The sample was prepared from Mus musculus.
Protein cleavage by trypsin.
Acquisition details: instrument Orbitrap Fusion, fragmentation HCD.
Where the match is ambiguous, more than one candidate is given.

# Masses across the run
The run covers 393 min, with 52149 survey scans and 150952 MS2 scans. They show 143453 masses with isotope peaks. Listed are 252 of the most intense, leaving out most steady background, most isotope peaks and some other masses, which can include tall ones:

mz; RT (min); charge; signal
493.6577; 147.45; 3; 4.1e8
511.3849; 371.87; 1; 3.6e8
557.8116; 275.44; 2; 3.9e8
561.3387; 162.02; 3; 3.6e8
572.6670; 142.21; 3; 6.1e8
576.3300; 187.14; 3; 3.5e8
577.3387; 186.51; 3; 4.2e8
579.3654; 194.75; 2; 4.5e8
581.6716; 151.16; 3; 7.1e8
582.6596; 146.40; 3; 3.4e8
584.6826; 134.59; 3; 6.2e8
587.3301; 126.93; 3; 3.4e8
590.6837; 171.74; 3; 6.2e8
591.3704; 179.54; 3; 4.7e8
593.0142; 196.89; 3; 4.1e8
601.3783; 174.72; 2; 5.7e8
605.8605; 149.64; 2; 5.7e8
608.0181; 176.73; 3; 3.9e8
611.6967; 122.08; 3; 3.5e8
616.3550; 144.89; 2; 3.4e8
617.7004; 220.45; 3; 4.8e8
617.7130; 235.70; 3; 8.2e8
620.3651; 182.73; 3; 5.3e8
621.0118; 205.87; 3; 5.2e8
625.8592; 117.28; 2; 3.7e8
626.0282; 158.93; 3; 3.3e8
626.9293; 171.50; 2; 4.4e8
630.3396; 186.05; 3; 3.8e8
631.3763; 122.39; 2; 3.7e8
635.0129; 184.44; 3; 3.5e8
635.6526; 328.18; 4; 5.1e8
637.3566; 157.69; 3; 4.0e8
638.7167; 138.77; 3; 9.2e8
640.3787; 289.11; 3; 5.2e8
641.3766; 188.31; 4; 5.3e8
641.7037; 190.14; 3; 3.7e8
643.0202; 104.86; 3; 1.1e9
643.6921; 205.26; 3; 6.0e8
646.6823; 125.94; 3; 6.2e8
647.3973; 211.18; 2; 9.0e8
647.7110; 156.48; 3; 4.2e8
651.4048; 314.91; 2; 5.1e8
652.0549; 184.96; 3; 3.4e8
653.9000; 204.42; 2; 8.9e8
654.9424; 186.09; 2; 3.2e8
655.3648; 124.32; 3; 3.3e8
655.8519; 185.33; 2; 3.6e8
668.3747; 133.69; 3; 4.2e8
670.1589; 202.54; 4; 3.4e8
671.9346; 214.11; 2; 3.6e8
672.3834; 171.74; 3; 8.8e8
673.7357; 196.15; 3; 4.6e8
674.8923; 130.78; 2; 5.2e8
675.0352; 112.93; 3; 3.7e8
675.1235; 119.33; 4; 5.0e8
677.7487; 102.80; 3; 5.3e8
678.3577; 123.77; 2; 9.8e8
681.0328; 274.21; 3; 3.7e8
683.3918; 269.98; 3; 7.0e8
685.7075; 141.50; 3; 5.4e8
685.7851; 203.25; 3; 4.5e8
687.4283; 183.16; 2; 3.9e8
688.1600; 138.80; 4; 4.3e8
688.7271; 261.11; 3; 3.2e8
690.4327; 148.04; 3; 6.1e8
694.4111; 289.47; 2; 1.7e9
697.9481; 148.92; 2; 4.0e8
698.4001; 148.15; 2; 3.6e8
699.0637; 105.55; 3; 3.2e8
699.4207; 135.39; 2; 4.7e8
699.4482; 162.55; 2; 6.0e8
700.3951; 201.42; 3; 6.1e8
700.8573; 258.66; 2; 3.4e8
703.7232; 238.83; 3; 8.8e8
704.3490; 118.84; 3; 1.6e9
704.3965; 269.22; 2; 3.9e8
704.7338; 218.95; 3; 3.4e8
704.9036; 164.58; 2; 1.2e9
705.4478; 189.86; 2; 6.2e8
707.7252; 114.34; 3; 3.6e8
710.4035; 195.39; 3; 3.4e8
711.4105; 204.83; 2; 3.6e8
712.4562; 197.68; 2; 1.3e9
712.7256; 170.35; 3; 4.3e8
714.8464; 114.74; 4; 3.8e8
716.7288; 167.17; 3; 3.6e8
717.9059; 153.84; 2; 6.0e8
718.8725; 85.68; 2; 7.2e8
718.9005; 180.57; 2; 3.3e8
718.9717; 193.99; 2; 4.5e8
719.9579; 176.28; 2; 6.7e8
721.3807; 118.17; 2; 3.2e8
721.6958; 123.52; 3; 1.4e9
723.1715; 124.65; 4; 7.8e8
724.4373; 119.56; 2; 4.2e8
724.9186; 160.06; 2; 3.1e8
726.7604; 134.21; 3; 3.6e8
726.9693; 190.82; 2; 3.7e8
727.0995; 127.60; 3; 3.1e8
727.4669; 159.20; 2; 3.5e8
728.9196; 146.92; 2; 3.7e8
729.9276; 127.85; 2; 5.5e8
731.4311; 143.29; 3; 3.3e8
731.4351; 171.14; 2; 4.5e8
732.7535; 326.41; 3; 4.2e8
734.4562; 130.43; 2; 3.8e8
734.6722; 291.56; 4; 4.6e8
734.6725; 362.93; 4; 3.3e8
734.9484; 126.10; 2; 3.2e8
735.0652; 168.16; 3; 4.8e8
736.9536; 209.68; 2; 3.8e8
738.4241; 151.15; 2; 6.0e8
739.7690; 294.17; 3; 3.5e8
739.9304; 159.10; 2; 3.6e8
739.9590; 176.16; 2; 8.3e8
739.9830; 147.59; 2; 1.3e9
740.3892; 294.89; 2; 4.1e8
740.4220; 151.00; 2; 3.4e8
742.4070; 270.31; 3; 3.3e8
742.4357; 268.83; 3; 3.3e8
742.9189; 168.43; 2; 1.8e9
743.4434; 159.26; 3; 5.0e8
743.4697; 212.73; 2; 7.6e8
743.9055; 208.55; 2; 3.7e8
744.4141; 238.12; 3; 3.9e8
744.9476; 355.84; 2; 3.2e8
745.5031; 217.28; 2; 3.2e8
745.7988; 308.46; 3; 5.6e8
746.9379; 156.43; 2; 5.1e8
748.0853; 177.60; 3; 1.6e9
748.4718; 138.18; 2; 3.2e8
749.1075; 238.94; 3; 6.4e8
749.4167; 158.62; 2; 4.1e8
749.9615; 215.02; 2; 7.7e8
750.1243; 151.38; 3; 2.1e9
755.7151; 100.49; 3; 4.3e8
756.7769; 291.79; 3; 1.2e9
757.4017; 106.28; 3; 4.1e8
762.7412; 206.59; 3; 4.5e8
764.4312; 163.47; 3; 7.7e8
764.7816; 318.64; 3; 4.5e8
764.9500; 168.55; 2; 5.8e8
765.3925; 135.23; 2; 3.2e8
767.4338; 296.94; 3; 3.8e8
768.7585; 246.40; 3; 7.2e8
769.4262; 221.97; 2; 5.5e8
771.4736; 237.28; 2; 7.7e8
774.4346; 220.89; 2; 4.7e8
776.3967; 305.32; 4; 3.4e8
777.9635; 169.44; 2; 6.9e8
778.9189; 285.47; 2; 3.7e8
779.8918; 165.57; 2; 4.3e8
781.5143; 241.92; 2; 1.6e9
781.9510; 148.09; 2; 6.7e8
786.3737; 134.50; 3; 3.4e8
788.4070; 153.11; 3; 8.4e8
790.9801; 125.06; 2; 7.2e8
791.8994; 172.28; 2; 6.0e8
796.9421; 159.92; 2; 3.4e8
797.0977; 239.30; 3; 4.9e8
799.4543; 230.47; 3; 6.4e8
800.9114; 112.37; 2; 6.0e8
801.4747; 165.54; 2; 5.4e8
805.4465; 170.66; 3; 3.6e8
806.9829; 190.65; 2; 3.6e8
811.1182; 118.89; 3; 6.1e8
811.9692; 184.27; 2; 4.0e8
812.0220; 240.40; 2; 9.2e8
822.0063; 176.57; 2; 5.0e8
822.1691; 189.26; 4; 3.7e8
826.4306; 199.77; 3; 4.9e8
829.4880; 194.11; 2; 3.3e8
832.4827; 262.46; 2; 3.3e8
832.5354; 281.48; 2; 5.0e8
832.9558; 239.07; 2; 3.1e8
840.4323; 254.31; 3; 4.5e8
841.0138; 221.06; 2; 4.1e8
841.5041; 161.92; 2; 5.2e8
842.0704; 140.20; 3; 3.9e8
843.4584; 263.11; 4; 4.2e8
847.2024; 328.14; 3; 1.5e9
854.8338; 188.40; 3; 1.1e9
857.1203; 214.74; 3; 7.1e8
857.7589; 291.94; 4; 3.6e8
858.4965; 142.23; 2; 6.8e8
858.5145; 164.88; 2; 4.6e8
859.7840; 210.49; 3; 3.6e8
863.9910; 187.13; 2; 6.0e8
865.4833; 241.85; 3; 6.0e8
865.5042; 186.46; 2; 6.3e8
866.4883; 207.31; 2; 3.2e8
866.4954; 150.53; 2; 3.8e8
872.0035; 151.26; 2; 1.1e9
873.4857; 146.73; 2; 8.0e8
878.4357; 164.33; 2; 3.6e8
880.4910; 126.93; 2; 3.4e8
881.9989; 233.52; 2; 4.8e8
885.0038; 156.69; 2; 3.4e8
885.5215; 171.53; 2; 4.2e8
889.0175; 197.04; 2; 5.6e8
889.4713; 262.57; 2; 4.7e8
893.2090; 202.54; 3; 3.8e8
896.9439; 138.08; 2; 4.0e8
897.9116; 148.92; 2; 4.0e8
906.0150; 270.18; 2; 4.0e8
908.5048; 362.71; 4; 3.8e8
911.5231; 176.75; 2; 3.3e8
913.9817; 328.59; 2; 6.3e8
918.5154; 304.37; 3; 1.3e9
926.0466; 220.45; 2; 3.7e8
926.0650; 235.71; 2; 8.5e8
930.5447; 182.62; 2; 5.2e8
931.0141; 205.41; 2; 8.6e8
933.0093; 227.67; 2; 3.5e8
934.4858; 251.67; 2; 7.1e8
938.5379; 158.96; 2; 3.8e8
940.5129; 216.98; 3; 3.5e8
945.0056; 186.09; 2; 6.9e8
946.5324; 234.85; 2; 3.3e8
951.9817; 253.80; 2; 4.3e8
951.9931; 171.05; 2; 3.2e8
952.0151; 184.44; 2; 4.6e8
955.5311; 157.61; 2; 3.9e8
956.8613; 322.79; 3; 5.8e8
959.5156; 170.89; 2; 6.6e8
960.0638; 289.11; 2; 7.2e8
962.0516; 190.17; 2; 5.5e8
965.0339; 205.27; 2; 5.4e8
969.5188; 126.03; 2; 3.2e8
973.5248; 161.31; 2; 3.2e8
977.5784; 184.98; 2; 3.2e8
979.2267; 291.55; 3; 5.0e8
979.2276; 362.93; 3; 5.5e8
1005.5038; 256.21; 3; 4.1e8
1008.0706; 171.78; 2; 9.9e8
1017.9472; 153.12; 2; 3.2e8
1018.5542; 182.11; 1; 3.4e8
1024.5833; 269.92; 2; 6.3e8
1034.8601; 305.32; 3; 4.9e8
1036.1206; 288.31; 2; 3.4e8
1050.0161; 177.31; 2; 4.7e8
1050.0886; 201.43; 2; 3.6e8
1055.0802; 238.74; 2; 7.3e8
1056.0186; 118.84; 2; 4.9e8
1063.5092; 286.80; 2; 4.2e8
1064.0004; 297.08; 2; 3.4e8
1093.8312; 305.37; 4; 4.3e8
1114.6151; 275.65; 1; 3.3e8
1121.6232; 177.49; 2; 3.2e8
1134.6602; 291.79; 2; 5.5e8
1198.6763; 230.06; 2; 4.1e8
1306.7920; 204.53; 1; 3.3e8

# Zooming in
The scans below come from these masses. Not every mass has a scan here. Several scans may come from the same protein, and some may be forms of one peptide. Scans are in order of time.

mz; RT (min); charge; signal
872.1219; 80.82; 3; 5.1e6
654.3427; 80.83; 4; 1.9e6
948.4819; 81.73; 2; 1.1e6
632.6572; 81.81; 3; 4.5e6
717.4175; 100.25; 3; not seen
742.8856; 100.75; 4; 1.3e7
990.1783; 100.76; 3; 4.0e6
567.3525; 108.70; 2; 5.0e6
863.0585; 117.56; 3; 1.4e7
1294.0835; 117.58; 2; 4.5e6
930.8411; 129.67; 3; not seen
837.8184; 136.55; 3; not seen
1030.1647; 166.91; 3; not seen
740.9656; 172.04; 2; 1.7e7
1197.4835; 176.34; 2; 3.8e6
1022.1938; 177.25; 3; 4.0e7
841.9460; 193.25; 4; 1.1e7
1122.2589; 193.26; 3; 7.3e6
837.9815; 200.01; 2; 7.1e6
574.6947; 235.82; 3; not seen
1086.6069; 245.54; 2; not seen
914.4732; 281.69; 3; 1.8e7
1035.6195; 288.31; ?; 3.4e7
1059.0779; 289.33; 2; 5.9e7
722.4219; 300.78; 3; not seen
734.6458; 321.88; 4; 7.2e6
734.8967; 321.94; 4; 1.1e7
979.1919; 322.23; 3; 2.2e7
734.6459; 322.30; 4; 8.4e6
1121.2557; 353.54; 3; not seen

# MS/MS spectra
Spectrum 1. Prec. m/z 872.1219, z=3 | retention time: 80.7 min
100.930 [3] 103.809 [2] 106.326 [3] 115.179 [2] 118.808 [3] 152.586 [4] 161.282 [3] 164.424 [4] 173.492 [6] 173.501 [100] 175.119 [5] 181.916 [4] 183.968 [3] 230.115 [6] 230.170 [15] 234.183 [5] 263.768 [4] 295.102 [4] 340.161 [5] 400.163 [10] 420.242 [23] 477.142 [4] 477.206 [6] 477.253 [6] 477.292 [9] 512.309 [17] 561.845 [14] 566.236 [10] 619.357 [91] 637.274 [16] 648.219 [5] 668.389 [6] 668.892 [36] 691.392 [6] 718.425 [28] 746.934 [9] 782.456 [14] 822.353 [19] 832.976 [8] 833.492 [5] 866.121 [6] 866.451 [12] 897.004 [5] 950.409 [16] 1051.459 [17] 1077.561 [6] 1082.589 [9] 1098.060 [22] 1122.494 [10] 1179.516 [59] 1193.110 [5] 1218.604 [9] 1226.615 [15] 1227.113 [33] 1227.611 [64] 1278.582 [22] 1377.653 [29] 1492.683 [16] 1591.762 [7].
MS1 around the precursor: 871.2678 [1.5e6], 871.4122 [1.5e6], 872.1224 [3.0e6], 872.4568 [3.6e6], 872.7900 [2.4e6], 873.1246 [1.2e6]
Ranked matches:
- [TMTpro]-DGNK[TMTpro]VDVVGATQGQAGSC[Carbamidomethyl]SR 0.99
Protein: Eukaryotic translation initiation factor 4B (Eif4b, Q8BGD9)
Matched peaks: [(175.12, "y1"), (230.12, "internal TQ"), (420.24, "b1"), (512.31, "b4²⁺"), (561.85, "b5²⁺"), (566.24, "y5"), (619.36, "b6²⁺"), (637.27, "y6"), (668.89, "b7²⁺"), (718.43, "b8²⁺"), (746.93, "b9²⁺"), (782.46, "b10²⁺"), (822.35, "y8"), (832.98, "b11²⁺"), (866.12, "parent-H2O³⁺"), (866.45, "parent-NH3³⁺"), (897.00, "b12²⁺"), (950.41, "y9"), (1051.46, "y10"), (1098.06, "y19²⁺"), (1122.49, "y11"), (1179.52, "y12"), (1278.58, "y13"), (1377.65, "y14"), (1492.68, "y15"), (1591.76, "y16")]

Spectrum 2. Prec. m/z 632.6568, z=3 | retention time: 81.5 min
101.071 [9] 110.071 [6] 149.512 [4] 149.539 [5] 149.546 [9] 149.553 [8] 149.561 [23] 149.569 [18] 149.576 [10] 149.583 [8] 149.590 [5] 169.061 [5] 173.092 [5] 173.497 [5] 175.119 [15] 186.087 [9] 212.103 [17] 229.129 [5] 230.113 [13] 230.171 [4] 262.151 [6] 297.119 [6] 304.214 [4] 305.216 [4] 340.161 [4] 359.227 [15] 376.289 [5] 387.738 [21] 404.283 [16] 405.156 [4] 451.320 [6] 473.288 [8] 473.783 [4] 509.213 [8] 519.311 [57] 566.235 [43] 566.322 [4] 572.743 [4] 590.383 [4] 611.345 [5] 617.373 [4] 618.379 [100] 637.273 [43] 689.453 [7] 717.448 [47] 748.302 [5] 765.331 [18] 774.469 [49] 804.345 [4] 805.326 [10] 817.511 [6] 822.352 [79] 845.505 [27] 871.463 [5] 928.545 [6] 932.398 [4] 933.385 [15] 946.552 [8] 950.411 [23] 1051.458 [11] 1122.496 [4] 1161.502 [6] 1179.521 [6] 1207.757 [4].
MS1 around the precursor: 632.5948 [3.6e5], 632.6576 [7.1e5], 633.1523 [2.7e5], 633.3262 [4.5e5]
Compared with scan 1, the neutral mass is about 718.40 Da lighter. Recurring here: scan 1's y1, y5, y6, y8, y9, y10, y11 and y12.
Ranked matches:
- [TMTpro]-VDVVGATQGQAGSC[Carbamidomethyl]SR 0.99
Protein: Eukaryotic translation initiation factor 4B (Eif4b, Q8BGD9)
Matched peaks: [(101.07, "Q immonium"), (173.09, "internal AT"), (175.12, "y1"), (186.09, "internal QG"), (212.10, "internal TQ-H2O"), (230.11, "internal TQ"), (262.15, "y2"), (305.22, "whole tag"), (376.29, "a1"), (404.28, "b1"), (405.16, "y3-NH3"), (509.21, "y4"), (519.31, "b2"), (566.24, "y5"), (590.38, "a3"), (618.38, "b3"), (637.27, "y6"), (689.45, "a4"), (717.45, "b4"), (748.30, "y7-NH3"), (765.33, "y7"), (774.47, "b5"), (804.35, "y8-H2O"), (805.33, "y8-NH3"), (817.51, "a6"), (822.35, "y8"), (845.51, "b6"), (928.55, "b7-H2O"), (932.40, "y9-H2O"), (933.39, "y9-NH3"), (946.55, "b7"), (950.41, "y9"), (1051.46, "y10"), (1122.50, "y11"), (1161.50, "y12-H2O"), (1179.52, "y12")]

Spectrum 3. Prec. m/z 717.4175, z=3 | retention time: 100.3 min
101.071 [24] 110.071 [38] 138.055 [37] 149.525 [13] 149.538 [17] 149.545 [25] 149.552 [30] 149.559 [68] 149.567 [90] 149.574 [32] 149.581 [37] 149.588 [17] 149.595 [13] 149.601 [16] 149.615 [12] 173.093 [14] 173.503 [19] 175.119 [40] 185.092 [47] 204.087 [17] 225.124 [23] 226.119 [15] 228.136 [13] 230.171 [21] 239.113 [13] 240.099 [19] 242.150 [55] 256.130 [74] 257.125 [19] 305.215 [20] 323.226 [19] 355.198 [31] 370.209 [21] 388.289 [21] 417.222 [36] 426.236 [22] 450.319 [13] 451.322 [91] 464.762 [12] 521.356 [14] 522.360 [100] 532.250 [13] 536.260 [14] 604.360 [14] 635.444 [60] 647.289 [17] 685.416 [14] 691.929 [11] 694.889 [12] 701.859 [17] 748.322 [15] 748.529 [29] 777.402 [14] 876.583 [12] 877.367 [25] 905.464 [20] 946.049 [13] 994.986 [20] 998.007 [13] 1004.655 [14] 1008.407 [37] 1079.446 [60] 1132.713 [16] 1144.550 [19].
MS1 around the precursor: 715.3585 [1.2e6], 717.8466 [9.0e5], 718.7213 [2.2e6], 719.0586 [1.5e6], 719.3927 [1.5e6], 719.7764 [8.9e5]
Ranked matches:
- LQQAAQQHIQQQLLAK[TMTpro] 0.99
Protein: G patch domain-containing protein 8 (Gpatch8, A2A6A1)
Matched peaks: [(101.07, "Q immonium"), (110.07, "H immonium"), (225.12, "b2-NH3"), (242.15, "b2"), (305.22, "whole tag"), (370.21, "b3"), (451.32, "y1"), (522.36, "y2"), (635.44, "y3"), (691.93, "y9²⁺"), (701.86, "b12²⁺"), (748.53, "y4"), (876.58, "y5"), (905.46, "b8"), (1004.66, "y6"), (1132.71, "y7")]

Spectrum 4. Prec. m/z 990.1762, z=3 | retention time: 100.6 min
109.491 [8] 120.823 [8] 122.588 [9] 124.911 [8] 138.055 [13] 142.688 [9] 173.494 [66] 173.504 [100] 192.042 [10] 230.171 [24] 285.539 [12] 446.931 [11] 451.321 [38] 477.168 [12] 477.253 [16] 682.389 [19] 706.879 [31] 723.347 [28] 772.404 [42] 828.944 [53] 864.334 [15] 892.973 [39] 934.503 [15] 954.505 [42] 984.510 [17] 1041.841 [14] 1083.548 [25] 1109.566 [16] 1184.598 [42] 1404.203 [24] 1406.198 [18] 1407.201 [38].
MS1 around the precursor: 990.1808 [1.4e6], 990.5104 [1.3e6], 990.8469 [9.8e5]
Ranked matches:
- [TMTpro]-SSEDK[TMTpro]QEMLQTEGSQC[Carbamidomethyl]AK[TMTpro] 0.99
Protein: V-type proton ATPase subunit H (Atp6v1h, Q8BVE3)
Matched peaks: [(451.32, "y1"), (682.39, "y3"), (706.88, "b7²⁺"), (723.35, "b4"), (772.40, "b8²⁺"), (828.94, "b9²⁺"), (892.97, "b10²⁺"), (934.50, "b11-H2O²⁺"), (954.51, "y6"), (984.51, "parent-NH3³⁺"), (1083.55, "y7"), (1184.60, "y8")]

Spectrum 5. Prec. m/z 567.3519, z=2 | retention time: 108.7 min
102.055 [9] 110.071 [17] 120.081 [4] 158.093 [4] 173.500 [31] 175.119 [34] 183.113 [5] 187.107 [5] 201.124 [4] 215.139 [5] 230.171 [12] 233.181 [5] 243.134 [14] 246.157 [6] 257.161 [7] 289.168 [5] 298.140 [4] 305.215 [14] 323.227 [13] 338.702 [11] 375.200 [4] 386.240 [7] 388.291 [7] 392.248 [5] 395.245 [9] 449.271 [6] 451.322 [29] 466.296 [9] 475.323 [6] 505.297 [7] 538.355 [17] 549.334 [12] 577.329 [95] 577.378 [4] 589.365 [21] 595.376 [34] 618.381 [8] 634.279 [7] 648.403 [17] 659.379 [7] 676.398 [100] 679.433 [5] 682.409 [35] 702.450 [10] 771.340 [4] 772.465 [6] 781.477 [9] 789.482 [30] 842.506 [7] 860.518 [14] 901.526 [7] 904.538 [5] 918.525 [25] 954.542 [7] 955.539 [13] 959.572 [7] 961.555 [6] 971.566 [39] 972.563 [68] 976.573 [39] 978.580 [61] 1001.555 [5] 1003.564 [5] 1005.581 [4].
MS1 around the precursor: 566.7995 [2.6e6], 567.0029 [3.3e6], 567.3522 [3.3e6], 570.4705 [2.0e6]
Ranked matches:
- [TMTpro]-GLNISAVR 0.90
Protein: Eukaryotic translation initiation factor 4B (Eif4b, Q8BGD9)
Matched peaks: [(158.09, "y1-NH3"), (175.12, "y1"), (257.16, "y2-NH3"), (305.22, "whole tag"), (475.32, "b2"), (589.37, "b3"), (659.38, "y6"), (702.45, "b4"), (772.47, "y7"), (789.48, "b5"), (842.51, "b6-H2O"), (860.52, "b6")]
Probable co-eluting peptide: [TMTpro]-SGQVLEVSGSK[TMTpro]/3 at m/z 567.00, with b2 449.27, y1 451.32, y2 538.36, b3 577.33, y3 595.38, b4 676.40, y4 682.41, y5 781.48, b6 918.53

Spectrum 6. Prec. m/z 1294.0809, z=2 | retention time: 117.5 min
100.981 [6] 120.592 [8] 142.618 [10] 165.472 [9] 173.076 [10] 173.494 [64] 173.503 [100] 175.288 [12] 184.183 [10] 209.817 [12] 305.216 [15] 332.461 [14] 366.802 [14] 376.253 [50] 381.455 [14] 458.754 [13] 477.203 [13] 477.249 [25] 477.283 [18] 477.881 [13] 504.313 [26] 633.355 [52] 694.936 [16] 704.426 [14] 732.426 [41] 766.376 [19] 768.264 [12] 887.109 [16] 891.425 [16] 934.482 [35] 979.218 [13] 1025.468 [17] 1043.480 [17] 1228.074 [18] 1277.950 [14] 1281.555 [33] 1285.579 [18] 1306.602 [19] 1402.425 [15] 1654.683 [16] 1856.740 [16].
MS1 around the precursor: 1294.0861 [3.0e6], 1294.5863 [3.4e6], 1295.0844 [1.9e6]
Ranked matches:
- [TMTpro]-AQEVSDEGADQEEEAYLRED 0.90
Protein: Diablo IAP-binding mitochondrial protein (Diablo, Q9JIQ3)
Matched peaks: [(305.22, "whole tag"), (376.25, "b1"), (504.31, "b2"), (633.36, "b3"), (704.43, "a4"), (732.43, "b4"), (766.38, "y6"), (934.48, "b6"), (1281.56, "y10"), (1285.58, "parent-NH3²⁺"), (1306.60, "b10")]

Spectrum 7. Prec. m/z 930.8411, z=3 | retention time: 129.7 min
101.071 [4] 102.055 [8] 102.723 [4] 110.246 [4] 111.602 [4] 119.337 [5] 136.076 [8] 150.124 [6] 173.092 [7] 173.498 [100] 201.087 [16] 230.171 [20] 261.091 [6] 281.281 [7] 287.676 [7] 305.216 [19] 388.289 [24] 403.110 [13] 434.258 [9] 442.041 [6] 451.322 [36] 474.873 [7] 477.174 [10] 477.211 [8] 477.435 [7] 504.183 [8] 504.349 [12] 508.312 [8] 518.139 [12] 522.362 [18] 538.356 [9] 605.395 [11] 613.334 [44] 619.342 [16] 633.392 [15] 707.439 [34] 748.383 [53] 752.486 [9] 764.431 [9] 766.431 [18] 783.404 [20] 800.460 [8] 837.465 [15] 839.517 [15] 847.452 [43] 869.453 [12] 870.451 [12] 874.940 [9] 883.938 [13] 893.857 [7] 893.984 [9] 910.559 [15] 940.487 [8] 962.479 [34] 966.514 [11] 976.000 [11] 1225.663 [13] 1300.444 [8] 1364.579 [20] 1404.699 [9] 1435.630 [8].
Ranked matches:
- [TMTpro]-K[TMTpro]EDEDPQDGGSLASTLSK[TMTpro] at M+1 0.99
Protein: G patch domain-containing protein 8 (Gpatch8, A2A6A1)
Matched peaks: [(101.07, "Q immonium"), (102.06, "E immonium"), (305.22, "whole tag"), (451.32, "y1"), (538.36, "y2"), (613.33, "b5²⁺"), (752.49, "y4"), (783.40, "b8²⁺"), (839.52, "y5"), (874.94, "b11-H2O²⁺"), (883.94, "b11²⁺"), (910.56, "y6"), (940.49, "b12²⁺"), (962.48, "y16²⁺"), (976.00, "b13²⁺"), (1225.66, "b5")]

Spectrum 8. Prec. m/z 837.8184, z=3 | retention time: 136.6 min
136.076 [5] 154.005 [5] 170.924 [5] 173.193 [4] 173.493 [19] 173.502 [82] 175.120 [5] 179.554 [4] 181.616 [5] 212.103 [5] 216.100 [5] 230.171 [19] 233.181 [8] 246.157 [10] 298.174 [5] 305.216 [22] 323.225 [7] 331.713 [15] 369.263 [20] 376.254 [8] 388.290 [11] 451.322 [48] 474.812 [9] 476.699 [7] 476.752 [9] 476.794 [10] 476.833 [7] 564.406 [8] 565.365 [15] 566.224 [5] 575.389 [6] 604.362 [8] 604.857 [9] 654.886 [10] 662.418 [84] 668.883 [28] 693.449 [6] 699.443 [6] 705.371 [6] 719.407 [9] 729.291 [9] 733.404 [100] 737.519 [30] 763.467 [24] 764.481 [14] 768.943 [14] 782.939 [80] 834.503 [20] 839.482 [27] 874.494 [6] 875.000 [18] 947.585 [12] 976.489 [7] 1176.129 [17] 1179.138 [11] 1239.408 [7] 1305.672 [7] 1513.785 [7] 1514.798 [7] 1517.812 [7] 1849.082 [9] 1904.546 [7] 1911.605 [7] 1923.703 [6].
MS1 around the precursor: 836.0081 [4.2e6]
Ranked matches:
- [TMTpro]-K[TMTpro]PNVC[Carbamidomethyl]EEVLATPNK[TMTpro] 0.99
Protein: G patch domain-containing protein 8 (Gpatch8, A2A6A1)
Matched peaks: [(212.10, "internal PN"), (305.22, "whole tag"), (331.71, "y3²⁺"), (369.26, "b1²⁺"), (451.32, "y1"), (474.81, "b3²⁺"), (565.37, "y2"), (604.36, "b5²⁺"), (662.42, "y3"), (668.88, "b6²⁺"), (729.29, "internal PNVC[Carbamidomethyl]EE"), (733.40, "b7²⁺"), (737.52, "b1"), (763.47, "y4"), (782.94, "b8²⁺"), (834.50, "y5"), (839.48, "b9²⁺"), (875.00, "b10²⁺"), (947.59, "y6")]

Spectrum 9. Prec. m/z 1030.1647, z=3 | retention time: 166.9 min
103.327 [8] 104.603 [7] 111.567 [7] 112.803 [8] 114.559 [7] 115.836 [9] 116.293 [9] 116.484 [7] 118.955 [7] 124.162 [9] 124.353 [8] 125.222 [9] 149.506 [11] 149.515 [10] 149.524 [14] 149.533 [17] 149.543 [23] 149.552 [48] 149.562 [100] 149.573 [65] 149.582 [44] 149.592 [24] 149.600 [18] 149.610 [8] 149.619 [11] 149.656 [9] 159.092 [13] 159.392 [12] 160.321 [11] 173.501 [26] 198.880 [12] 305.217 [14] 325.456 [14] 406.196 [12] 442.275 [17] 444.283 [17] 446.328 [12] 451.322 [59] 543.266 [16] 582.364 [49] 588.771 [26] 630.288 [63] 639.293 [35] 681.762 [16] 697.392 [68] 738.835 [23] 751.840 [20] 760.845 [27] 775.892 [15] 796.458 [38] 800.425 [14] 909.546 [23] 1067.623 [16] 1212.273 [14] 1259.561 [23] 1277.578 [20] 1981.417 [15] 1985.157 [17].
Ranked matches: not identified

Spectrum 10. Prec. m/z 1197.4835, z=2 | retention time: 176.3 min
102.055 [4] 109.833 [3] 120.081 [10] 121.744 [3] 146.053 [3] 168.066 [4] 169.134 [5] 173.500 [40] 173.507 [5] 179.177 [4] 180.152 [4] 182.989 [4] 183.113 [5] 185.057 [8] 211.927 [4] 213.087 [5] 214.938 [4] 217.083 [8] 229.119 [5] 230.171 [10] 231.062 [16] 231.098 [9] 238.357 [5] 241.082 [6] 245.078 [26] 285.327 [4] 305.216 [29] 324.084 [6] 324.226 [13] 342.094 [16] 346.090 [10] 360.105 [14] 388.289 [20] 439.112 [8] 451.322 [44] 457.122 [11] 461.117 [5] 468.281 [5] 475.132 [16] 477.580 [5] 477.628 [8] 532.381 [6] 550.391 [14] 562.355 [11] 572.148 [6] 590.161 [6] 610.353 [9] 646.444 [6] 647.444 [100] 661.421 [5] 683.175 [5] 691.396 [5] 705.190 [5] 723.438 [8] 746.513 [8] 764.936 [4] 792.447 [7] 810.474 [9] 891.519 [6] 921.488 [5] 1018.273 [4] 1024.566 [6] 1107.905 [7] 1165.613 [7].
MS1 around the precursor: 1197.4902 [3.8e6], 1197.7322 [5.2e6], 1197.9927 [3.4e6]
Ranked matches:
- [TMTpro]-YAALSVDGEDEDEGDDC[Carbamidomethyl]TE 0.90
Protein: Eukaryotic translation initiation factor 4B (Eif4b, Q8BGD9)
Matched peaks: [(102.06, "E immonium"), (231.10, "y2-H2O"), (305.22, "whole tag"), (468.28, "b1"), (610.35, "b3"), (723.44, "b4"), (810.47, "b5"), (1024.57, "b7")]

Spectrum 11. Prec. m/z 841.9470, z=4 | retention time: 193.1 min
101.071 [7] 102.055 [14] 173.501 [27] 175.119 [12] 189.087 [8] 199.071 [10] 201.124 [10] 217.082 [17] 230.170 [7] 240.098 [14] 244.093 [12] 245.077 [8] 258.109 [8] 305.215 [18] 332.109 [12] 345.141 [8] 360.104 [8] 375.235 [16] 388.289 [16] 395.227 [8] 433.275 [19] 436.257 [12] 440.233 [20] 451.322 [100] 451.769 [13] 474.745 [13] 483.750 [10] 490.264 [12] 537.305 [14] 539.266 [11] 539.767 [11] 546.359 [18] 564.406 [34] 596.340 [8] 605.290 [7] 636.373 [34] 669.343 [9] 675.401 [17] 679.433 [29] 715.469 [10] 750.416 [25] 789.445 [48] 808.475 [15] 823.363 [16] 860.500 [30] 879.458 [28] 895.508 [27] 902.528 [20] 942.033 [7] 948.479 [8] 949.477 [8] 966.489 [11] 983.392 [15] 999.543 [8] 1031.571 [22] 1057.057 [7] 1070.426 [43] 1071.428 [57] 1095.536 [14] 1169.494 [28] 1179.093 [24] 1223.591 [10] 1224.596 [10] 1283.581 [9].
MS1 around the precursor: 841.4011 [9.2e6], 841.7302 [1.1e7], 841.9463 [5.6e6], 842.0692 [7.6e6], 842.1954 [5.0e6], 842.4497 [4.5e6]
Ranked matches:
- [TMTpro]-QLENLEQQK[TMTpro]YDDEDISEDIK[TMTpro] 0.99
Protein: V-type proton ATPase subunit H (Atp6v1h, Q8BVE3)
Matched peaks: [(101.07, "Q immonium"), (102.06, "E immonium"), (305.22, "whole tag"), (332.11, "internal SED"), (360.10, "internal DDE"), (433.28, "b1"), (451.32, "y1"), (546.36, "b2"), (564.41, "y2"), (675.40, "b3"), (679.43, "y3"), (789.45, "b4"), (808.48, "y4"), (860.50, "b9²⁺"), (895.51, "y5"), (902.53, "b5"), (942.03, "b10²⁺"), (999.54, "b11²⁺"), (1031.57, "b6"), (1057.06, "b12²⁺"), (1179.09, "b14²⁺")]

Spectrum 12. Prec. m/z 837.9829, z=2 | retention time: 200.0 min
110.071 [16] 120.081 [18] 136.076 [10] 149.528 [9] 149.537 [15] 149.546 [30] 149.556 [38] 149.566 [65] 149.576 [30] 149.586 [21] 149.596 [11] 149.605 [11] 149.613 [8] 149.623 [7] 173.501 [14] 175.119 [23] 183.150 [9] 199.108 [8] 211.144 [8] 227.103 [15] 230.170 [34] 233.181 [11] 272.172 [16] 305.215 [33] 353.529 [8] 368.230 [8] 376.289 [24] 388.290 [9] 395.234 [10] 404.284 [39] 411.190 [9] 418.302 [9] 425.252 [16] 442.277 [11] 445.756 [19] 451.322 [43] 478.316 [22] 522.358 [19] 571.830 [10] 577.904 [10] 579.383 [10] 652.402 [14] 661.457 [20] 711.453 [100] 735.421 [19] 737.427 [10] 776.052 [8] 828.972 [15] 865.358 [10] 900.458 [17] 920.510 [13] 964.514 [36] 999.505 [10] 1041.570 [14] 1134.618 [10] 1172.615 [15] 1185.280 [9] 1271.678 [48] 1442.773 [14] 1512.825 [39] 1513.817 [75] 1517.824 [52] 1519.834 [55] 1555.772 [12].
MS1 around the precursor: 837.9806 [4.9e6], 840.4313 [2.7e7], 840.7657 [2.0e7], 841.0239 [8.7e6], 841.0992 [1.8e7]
Ranked matches:
- [TMTpro]-VVMNTDLGVGPIR 0.99
Protein: Trafficking protein particle complex subunit 1 (Trappc1, Q5NCF2)
Matched peaks: [(175.12, "y1"), (305.22, "whole tag"), (368.23, "y3-NH3"), (376.29, "a1"), (404.28, "b1"), (425.25, "y4-NH3"), (442.28, "y4"), (711.45, "y7"), (828.97, "parent-H2O²⁺"), (964.51, "b6"), (1041.57, "y10"), (1134.62, "b8"), (1172.62, "y11"), (1271.68, "y12")]

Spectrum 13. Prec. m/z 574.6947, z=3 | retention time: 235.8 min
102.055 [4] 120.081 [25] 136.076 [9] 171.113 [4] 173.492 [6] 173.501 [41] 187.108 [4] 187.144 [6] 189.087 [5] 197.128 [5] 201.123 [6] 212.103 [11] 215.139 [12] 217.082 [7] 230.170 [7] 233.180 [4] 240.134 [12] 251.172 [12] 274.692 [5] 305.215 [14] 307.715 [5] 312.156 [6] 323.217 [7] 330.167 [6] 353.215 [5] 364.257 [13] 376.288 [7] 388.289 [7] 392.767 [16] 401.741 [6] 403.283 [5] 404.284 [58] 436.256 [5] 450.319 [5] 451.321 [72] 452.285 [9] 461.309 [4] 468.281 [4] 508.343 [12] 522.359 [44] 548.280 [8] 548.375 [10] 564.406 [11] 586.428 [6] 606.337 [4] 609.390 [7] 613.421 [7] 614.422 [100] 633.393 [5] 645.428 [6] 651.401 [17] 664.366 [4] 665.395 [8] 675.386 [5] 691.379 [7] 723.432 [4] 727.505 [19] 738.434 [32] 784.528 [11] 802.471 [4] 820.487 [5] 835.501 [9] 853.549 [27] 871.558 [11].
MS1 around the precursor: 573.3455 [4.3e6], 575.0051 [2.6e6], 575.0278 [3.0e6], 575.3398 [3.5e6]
Ranked matches:
- [TMTpro]-VPLIGSLSEAK[TMTpro] 0.99
Protein: Glutaminyl-peptide cyclotransferase-like protein (Qpctl, Q8BH73)
Matched peaks: [(102.06, "E immonium"), (171.11, "internal IG"), (189.09, "internal SE-CO"), (201.12, "internal SL"), (217.08, "internal SE"), (305.22, "whole tag"), (312.16, "internal LSE-H2O"), (330.17, "internal LSE"), (376.29, "a1"), (404.28, "b1"), (451.32, "y1"), (468.28, "internal PLIGS"), (522.36, "y2"), (586.43, "a3"), (614.42, "b3"), (633.39, "y3-H2O"), (651.40, "y3"), (727.51, "b4"), (738.43, "y4"), (784.53, "b5"), (853.55, "b6-H2O"), (871.56, "b6")]

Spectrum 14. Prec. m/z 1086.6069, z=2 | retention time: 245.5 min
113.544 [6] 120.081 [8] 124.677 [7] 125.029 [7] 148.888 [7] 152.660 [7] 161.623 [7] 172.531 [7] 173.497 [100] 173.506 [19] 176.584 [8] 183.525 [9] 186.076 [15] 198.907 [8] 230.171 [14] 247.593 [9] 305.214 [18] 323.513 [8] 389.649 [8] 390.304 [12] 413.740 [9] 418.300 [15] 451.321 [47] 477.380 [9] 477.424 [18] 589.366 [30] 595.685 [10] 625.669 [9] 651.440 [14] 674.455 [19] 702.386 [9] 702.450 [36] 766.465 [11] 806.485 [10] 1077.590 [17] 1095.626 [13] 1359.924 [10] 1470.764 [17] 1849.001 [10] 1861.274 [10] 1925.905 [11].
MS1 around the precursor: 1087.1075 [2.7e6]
Ranked matches:
- [TMTpro]-LGNLPYDVTEDSIK[TMTpro] 0.99
Protein: Eukaryotic translation initiation factor 4B (Eif4b, Q8BGD9)
Matched peaks: [(305.21, "whole tag"), (390.30, "a1"), (418.30, "b1"), (451.32, "y1"), (589.37, "b3"), (651.44, "y3"), (674.46, "a4"), (702.45, "b4"), (766.47, "y4"), (1077.59, "b7"), (1095.63, "y7"), (1470.76, "y10")]

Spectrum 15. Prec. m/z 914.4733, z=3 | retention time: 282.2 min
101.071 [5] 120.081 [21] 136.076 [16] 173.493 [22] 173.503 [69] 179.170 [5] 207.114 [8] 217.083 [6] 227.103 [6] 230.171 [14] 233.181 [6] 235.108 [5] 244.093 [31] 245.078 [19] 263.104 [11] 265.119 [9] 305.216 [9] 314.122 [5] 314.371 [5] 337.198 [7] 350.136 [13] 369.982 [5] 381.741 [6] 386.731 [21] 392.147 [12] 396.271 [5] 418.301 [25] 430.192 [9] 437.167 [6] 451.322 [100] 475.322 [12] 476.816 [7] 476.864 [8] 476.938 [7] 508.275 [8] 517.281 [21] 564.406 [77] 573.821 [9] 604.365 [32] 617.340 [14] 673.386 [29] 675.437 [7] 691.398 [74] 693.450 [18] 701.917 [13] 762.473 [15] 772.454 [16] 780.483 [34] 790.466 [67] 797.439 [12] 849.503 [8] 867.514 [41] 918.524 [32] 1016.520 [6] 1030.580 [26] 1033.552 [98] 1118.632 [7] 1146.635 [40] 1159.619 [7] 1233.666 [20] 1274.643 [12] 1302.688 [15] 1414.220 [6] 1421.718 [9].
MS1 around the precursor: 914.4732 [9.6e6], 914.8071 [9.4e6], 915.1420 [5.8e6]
Ranked matches:
- [TMTpro]-LGESVQDLSSFDEYSSELK[TMTpro] 0.99
Protein: V-type proton ATPase subunit H (Atp6v1h, Q8BVE3)
Matched peaks: [(101.07, "Q immonium"), (120.08, "F immonium"), (136.08, "Y immonium"), (207.11, "internal SF-CO"), (217.08, "internal ES"), (235.11, "internal SF"), (244.09, "internal QD"), (245.08, "internal DE"), (263.10, "internal FD"), (305.22, "whole tag"), (350.14, "internal SFD"), (381.74, "y4-H2O²⁺"), (392.15, "internal FDE"), (418.30, "b1"), (430.19, "internal SVQD"), (437.17, "internal SSFD"), (451.32, "y1"), (475.32, "b2"), (564.41, "y2"), (604.37, "b3"), (673.39, "b4-H2O"), (675.44, "y3-H2O"), (691.40, "b4"), (693.45, "y3"), (762.47, "y4-H2O"), (772.45, "b5-H2O"), (780.48, "y4"), (790.47, "b5"), (849.50, "y5-H2O"), (867.51, "y5"), (918.52, "b6"), (1016.52, "b7-NH3"), (1030.58, "y6"), (1033.55, "b7"), (1146.64, "b8"), (1159.62, "y7"), (1233.67, "b9"), (1274.64, "y8"), (1302.69, "b10-H2O"), (1421.72, "y9")]

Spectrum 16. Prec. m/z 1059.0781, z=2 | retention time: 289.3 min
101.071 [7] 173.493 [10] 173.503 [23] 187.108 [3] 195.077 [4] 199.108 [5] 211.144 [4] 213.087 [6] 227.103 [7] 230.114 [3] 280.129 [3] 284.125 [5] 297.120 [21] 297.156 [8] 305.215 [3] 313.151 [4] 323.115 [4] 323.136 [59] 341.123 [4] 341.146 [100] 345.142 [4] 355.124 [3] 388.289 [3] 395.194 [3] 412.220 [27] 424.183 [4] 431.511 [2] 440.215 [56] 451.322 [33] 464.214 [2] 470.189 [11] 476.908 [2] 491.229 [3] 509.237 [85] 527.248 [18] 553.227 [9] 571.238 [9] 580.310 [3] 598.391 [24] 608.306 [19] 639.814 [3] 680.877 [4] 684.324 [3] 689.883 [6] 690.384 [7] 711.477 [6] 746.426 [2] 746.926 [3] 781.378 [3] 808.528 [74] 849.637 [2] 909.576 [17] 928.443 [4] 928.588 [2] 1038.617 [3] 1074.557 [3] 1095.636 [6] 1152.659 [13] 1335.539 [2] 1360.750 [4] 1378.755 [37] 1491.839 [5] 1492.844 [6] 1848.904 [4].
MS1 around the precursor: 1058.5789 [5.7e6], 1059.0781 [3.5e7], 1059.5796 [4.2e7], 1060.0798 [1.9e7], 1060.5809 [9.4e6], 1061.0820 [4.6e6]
Ranked matches: no reliable match

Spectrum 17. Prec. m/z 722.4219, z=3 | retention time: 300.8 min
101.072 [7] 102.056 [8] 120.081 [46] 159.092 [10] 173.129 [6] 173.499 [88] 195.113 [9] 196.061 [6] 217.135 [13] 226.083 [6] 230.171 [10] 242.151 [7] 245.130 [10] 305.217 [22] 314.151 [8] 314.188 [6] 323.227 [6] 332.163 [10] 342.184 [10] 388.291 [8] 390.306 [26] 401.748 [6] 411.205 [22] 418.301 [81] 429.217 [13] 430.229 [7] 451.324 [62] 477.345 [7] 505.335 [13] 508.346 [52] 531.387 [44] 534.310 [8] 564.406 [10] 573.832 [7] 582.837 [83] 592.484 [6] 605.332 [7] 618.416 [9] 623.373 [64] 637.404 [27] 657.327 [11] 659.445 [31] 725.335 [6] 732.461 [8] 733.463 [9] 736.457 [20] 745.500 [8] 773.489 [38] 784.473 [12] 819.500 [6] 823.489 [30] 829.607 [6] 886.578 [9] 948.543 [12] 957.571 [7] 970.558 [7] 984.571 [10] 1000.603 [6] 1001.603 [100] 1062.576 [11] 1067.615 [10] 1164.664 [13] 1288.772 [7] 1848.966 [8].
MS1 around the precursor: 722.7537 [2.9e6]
Ranked matches:
- [TMTpro]-ILQNLDPPFSIDGK[TMTpro] 0.99
Protein: RNA binding motif protein 6 (Rbm6, S4R1W5)
Matched peaks: [(101.07, "Q immonium"), (120.08, "F immonium"), (195.11, "internal PP"), (217.14, "internal PF-CO"), (242.15, "internal LQ"), (245.13, "internal PF"), (305.22, "whole tag"), (314.15, "internal PFS-H2O"), (332.16, "internal PFS"), (342.18, "internal PPF"), (390.31, "a1"), (418.30, "b1"), (429.22, "internal PPFS"), (451.32, "y1"), (508.35, "y2"), (531.39, "b2"), (534.31, "y7²⁺"), (573.83, "y8-H2O²⁺"), (582.84, "y8²⁺"), (623.37, "y3"), (657.33, "internal PPFSID"), (659.45, "b3"), (736.46, "y4"), (745.50, "a4"), (773.49, "b4"), (823.49, "y5"), (886.58, "b5"), (970.56, "y6"), (984.57, "b6-NH3"), (1001.60, "b6"), (1067.62, "y7"), (1164.66, "y8")]

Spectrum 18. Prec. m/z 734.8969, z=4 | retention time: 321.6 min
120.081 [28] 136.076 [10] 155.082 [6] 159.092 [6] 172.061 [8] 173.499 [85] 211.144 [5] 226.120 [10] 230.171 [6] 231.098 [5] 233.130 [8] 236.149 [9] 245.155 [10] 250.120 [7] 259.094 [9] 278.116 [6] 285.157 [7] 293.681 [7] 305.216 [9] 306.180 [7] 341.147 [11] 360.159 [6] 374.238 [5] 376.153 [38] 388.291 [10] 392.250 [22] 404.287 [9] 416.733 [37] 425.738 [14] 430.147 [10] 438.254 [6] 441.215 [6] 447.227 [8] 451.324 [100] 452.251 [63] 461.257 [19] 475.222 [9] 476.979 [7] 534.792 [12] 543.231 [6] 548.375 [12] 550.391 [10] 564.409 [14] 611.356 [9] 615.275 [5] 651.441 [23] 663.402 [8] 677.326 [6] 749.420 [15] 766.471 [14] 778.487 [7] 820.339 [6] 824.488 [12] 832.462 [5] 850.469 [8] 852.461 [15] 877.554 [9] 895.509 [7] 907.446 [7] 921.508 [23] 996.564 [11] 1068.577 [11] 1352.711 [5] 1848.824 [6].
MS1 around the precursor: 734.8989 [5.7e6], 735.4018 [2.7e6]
Ranked matches:
- [TMTpro]-SPPYTAFLGNLPYDVTEDSIK[TMTpro] at M+1 0.98
Protein: Eukaryotic translation initiation factor 4B (Eif4b, Q8BGD9)
Matched peaks: [(120.08, "F immonium"), (136.08, "Y immonium"), (285.16, "internal LGN"), (305.22, "whole tag"), (376.15, "internal PYD"), (392.25, "b1"), (451.32, "y1"), (475.22, "internal PYDV"), (564.41, "y2"), (651.44, "y3"), (749.42, "b4"), (766.47, "y4"), (832.46, "b5-H2O"), (850.47, "b5"), (895.51, "y5"), (921.51, "b6"), (996.56, "y6"), (1068.58, "b7")]

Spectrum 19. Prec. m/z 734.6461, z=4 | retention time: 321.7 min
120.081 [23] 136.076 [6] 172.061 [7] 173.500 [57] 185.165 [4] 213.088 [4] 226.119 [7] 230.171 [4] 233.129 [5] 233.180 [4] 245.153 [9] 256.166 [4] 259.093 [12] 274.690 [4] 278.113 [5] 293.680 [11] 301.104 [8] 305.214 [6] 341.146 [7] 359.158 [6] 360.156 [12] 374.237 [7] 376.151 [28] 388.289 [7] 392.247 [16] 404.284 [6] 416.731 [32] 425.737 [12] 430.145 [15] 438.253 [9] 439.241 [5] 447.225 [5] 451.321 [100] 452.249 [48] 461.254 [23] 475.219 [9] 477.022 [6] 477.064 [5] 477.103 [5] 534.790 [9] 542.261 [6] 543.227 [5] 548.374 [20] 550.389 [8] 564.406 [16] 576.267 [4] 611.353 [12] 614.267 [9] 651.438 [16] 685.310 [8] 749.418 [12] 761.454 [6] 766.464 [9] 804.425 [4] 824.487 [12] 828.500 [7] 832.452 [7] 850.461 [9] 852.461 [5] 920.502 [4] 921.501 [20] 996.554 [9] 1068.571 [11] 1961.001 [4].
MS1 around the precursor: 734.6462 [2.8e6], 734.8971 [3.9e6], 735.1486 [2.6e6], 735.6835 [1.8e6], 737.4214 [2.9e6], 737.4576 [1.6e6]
Compared with scan 14, the neutral mass is about 763.36 Da heavier. The peaks in common include scan 14's y1, y3 and y4.
Ranked matches:
- [TMTpro]-SPPYTAFLGNLPYDVTEDSIK[TMTpro] 0.99
Protein: Eukaryotic translation initiation factor 4B (Eif4b, Q8BGD9)
Matched peaks: [(120.08, "F immonium"), (136.08, "Y immonium"), (305.21, "whole tag"), (376.15, "internal PYD"), (392.25, "b1"), (451.32, "y1"), (475.22, "internal PYDV"), (564.41, "y2"), (576.27, "internal PYDVT"), (651.44, "y3"), (749.42, "b4"), (766.46, "y4"), (832.45, "b5-H2O"), (850.46, "b5"), (921.50, "b6"), (996.55, "y6"), (1068.57, "b7")]

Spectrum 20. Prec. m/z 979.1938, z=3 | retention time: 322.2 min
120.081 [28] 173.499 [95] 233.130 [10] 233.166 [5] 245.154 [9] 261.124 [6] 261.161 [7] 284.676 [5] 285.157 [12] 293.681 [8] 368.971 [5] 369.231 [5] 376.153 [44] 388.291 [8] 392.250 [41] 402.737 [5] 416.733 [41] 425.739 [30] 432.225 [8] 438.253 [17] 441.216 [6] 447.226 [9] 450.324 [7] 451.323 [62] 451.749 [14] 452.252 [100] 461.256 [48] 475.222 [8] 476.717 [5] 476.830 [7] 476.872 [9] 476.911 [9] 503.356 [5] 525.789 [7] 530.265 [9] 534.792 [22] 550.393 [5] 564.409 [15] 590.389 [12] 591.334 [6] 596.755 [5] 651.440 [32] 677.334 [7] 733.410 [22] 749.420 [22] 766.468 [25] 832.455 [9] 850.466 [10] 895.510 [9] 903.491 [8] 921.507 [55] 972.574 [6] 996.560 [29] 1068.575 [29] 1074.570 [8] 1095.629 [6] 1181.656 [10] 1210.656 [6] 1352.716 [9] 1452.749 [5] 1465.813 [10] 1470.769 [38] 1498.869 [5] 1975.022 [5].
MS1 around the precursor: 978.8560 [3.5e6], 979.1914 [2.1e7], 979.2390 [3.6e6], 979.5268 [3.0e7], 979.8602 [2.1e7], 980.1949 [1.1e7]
The same neutral mass as scan 19, at another charge. Recurring here: that scan's b5, b6, b7, y1, y2, y3, y4 and y6.
Ranked matches:
- [TMTpro]-SPPYTAFLGNLPYDVTEDSIK[TMTpro] 0.99
Protein: Eukaryotic translation initiation factor 4B (Eif4b, Q8BGD9)
Matched peaks: [(120.08, "F immonium"), (233.13, "internal PY-CO"), (233.17, "internal FL-CO"), (261.12, "internal PY"), (261.16, "internal FL"), (285.16, "internal LGN"), (376.15, "internal PYD"), (392.25, "b1"), (432.23, "internal FLGN"), (451.32, "y1"), (475.22, "internal PYDV"), (530.27, "internal PPYTA"), (564.41, "y2"), (651.44, "y3"), (677.33, "internal PPYTAF"), (749.42, "b4"), (766.47, "y4"), (832.46, "b5-H2O"), (850.47, "b5"), (895.51, "y5"), (903.49, "b6-H2O"), (921.51, "b6"), (996.56, "y6"), (1068.58, "b7"), (1095.63, "y7"), (1181.66, "b8"), (1210.66, "y8"), (1352.72, "b10"), (1465.81, "b11"), (1470.77, "y10")]

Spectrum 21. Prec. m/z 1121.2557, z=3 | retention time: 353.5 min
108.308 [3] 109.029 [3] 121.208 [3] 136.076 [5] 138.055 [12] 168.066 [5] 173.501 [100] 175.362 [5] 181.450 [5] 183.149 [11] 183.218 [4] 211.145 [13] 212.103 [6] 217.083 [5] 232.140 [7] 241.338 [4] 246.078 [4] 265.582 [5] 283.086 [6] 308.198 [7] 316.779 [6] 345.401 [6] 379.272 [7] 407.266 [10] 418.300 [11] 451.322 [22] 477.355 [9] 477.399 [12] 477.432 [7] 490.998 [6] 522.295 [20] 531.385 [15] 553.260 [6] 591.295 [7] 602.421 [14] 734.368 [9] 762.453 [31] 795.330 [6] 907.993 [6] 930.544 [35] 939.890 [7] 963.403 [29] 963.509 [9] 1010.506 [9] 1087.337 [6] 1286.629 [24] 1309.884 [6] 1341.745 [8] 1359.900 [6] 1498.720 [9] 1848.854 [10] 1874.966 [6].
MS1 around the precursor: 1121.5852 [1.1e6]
Ranked matches:
- [TMTpro]-LIAC[Carbamidomethyl]PAPNSLPPIVDPDPLIPC[Carbamidomethyl]DLMDGR at M+1 0.90
Protein: Histone acetyltransferase p300 (Ep300, B2RWS6)
Matched peaks: [(232.14, "y2"), (308.20, "internal LPP"), (407.27, "internal PPIV"), (418.30, "b1"), (522.30, "internal PPIVD"), (531.39, "b2"), (591.30, "y5"), (602.42, "b3"), (762.45, "b4"), (930.54, "b6"), (963.40, "y8"), (1010.51, "y18²⁺"), (1286.63, "y11"), (1341.75, "b10"), (1498.72, "y13")]

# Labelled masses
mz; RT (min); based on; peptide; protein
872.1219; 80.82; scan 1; [TMTpro]-DGNK[TMTpro]VDVVGATQGQAGSC[Carbamidomethyl]SR; Eif4b
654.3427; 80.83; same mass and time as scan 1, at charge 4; [TMTpro]-DGNK[TMTpro]VDVVGATQGQAGSC[Carbamidomethyl]SR; Eif4b
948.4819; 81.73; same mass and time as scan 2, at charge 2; [TMTpro]-VDVVGATQGQAGSC[Carbamidomethyl]SR; Eif4b
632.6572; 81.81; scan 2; [TMTpro]-VDVVGATQGQAGSC[Carbamidomethyl]SR; Eif4b
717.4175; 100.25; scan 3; LQQAAQQHIQQQLLAK[TMTpro]; Gpatch8
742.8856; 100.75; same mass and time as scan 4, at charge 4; [TMTpro]-SSEDK[TMTpro]QEMLQTEGSQC[Carbamidomethyl]AK[TMTpro]; Atp6v1h
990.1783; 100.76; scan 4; [TMTpro]-SSEDK[TMTpro]QEMLQTEGSQC[Carbamidomethyl]AK[TMTpro]; Atp6v1h
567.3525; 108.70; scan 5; [TMTpro]-GLNISAVR; Eif4b
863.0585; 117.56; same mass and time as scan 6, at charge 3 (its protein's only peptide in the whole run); [TMTpro]-AQEVSDEGADQEEEAYLRED; Diablo (rests on one peptide)
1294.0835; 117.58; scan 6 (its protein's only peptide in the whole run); [TMTpro]-AQEVSDEGADQEEEAYLRED; Diablo (rests on one peptide)
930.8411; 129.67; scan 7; [TMTpro]-K[TMTpro]EDEDPQDGGSLASTLSK[TMTpro] at M+1; Gpatch8
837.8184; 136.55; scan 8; [TMTpro]-K[TMTpro]PNVC[Carbamidomethyl]EEVLATPNK[TMTpro]; Gpatch8
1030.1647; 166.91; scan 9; unassigned; -
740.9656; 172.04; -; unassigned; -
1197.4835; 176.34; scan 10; [TMTpro]-YAALSVDGEDEDEGDDC[Carbamidomethyl]TE; Eif4b
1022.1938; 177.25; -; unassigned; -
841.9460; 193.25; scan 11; [TMTpro]-QLENLEQQK[TMTpro]YDDEDISEDIK[TMTpro]; Atp6v1h
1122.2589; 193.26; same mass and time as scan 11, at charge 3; [TMTpro]-QLENLEQQK[TMTpro]YDDEDISEDIK[TMTpro]; Atp6v1h
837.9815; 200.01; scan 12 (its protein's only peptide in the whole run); [TMTpro]-VVMNTDLGVGPIR; Trappc1 (rests on one peptide)
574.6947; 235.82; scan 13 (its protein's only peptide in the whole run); [TMTpro]-VPLIGSLSEAK[TMTpro]; Qpctl (rests on one peptide)
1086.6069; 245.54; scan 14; [TMTpro]-LGNLPYDVTEDSIK[TMTpro]; Eif4b
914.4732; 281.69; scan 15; [TMTpro]-LGESVQDLSSFDEYSSELK[TMTpro]; Atp6v1h
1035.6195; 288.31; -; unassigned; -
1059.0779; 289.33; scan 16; unassigned; -
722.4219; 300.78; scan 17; [TMTpro]-ILQNLDPPFSIDGK[TMTpro]; Rbm6
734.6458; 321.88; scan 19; [TMTpro]-SPPYTAFLGNLPYDVTEDSIK[TMTpro]; Eif4b
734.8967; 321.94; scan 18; [TMTpro]-SPPYTAFLGNLPYDVTEDSIK[TMTpro] at M+1; Eif4b
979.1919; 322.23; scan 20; [TMTpro]-SPPYTAFLGNLPYDVTEDSIK[TMTpro]; Eif4b
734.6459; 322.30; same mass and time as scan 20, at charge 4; [TMTpro]-SPPYTAFLGNLPYDVTEDSIK[TMTpro]; Eif4b
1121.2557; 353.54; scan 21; [TMTpro]-LIAC[Carbamidomethyl]PAPNSLPPIVDPDPLIPC[Carbamidomethyl]DLMDGR at M+1; Ep300

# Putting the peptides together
- Scans 1, 2, 5, 10, 14, 18, 19 and 20: 6 peptides of Eukaryotic translation initiation factor 4B (Eif4b, Q8BGD9). These scans cover residues 93-113, 118-125, 526-545 and 593-611 of its 611 residues.
- Scans 3, 7 and 8: 3 peptides of G patch domain-containing protein 8 (Gpatch8, A2A6A1). These scans cover residues 359-376, 1109-1122 and 1326-1341 of its 1505 residues.
- Scans 4, 11 and 15: 3 peptides of V-type proton ATPase subunit H (Atp6v1h, Q8BVE3). These scans cover residues 58-75, 317-336 and 342-360 of its 483 residues.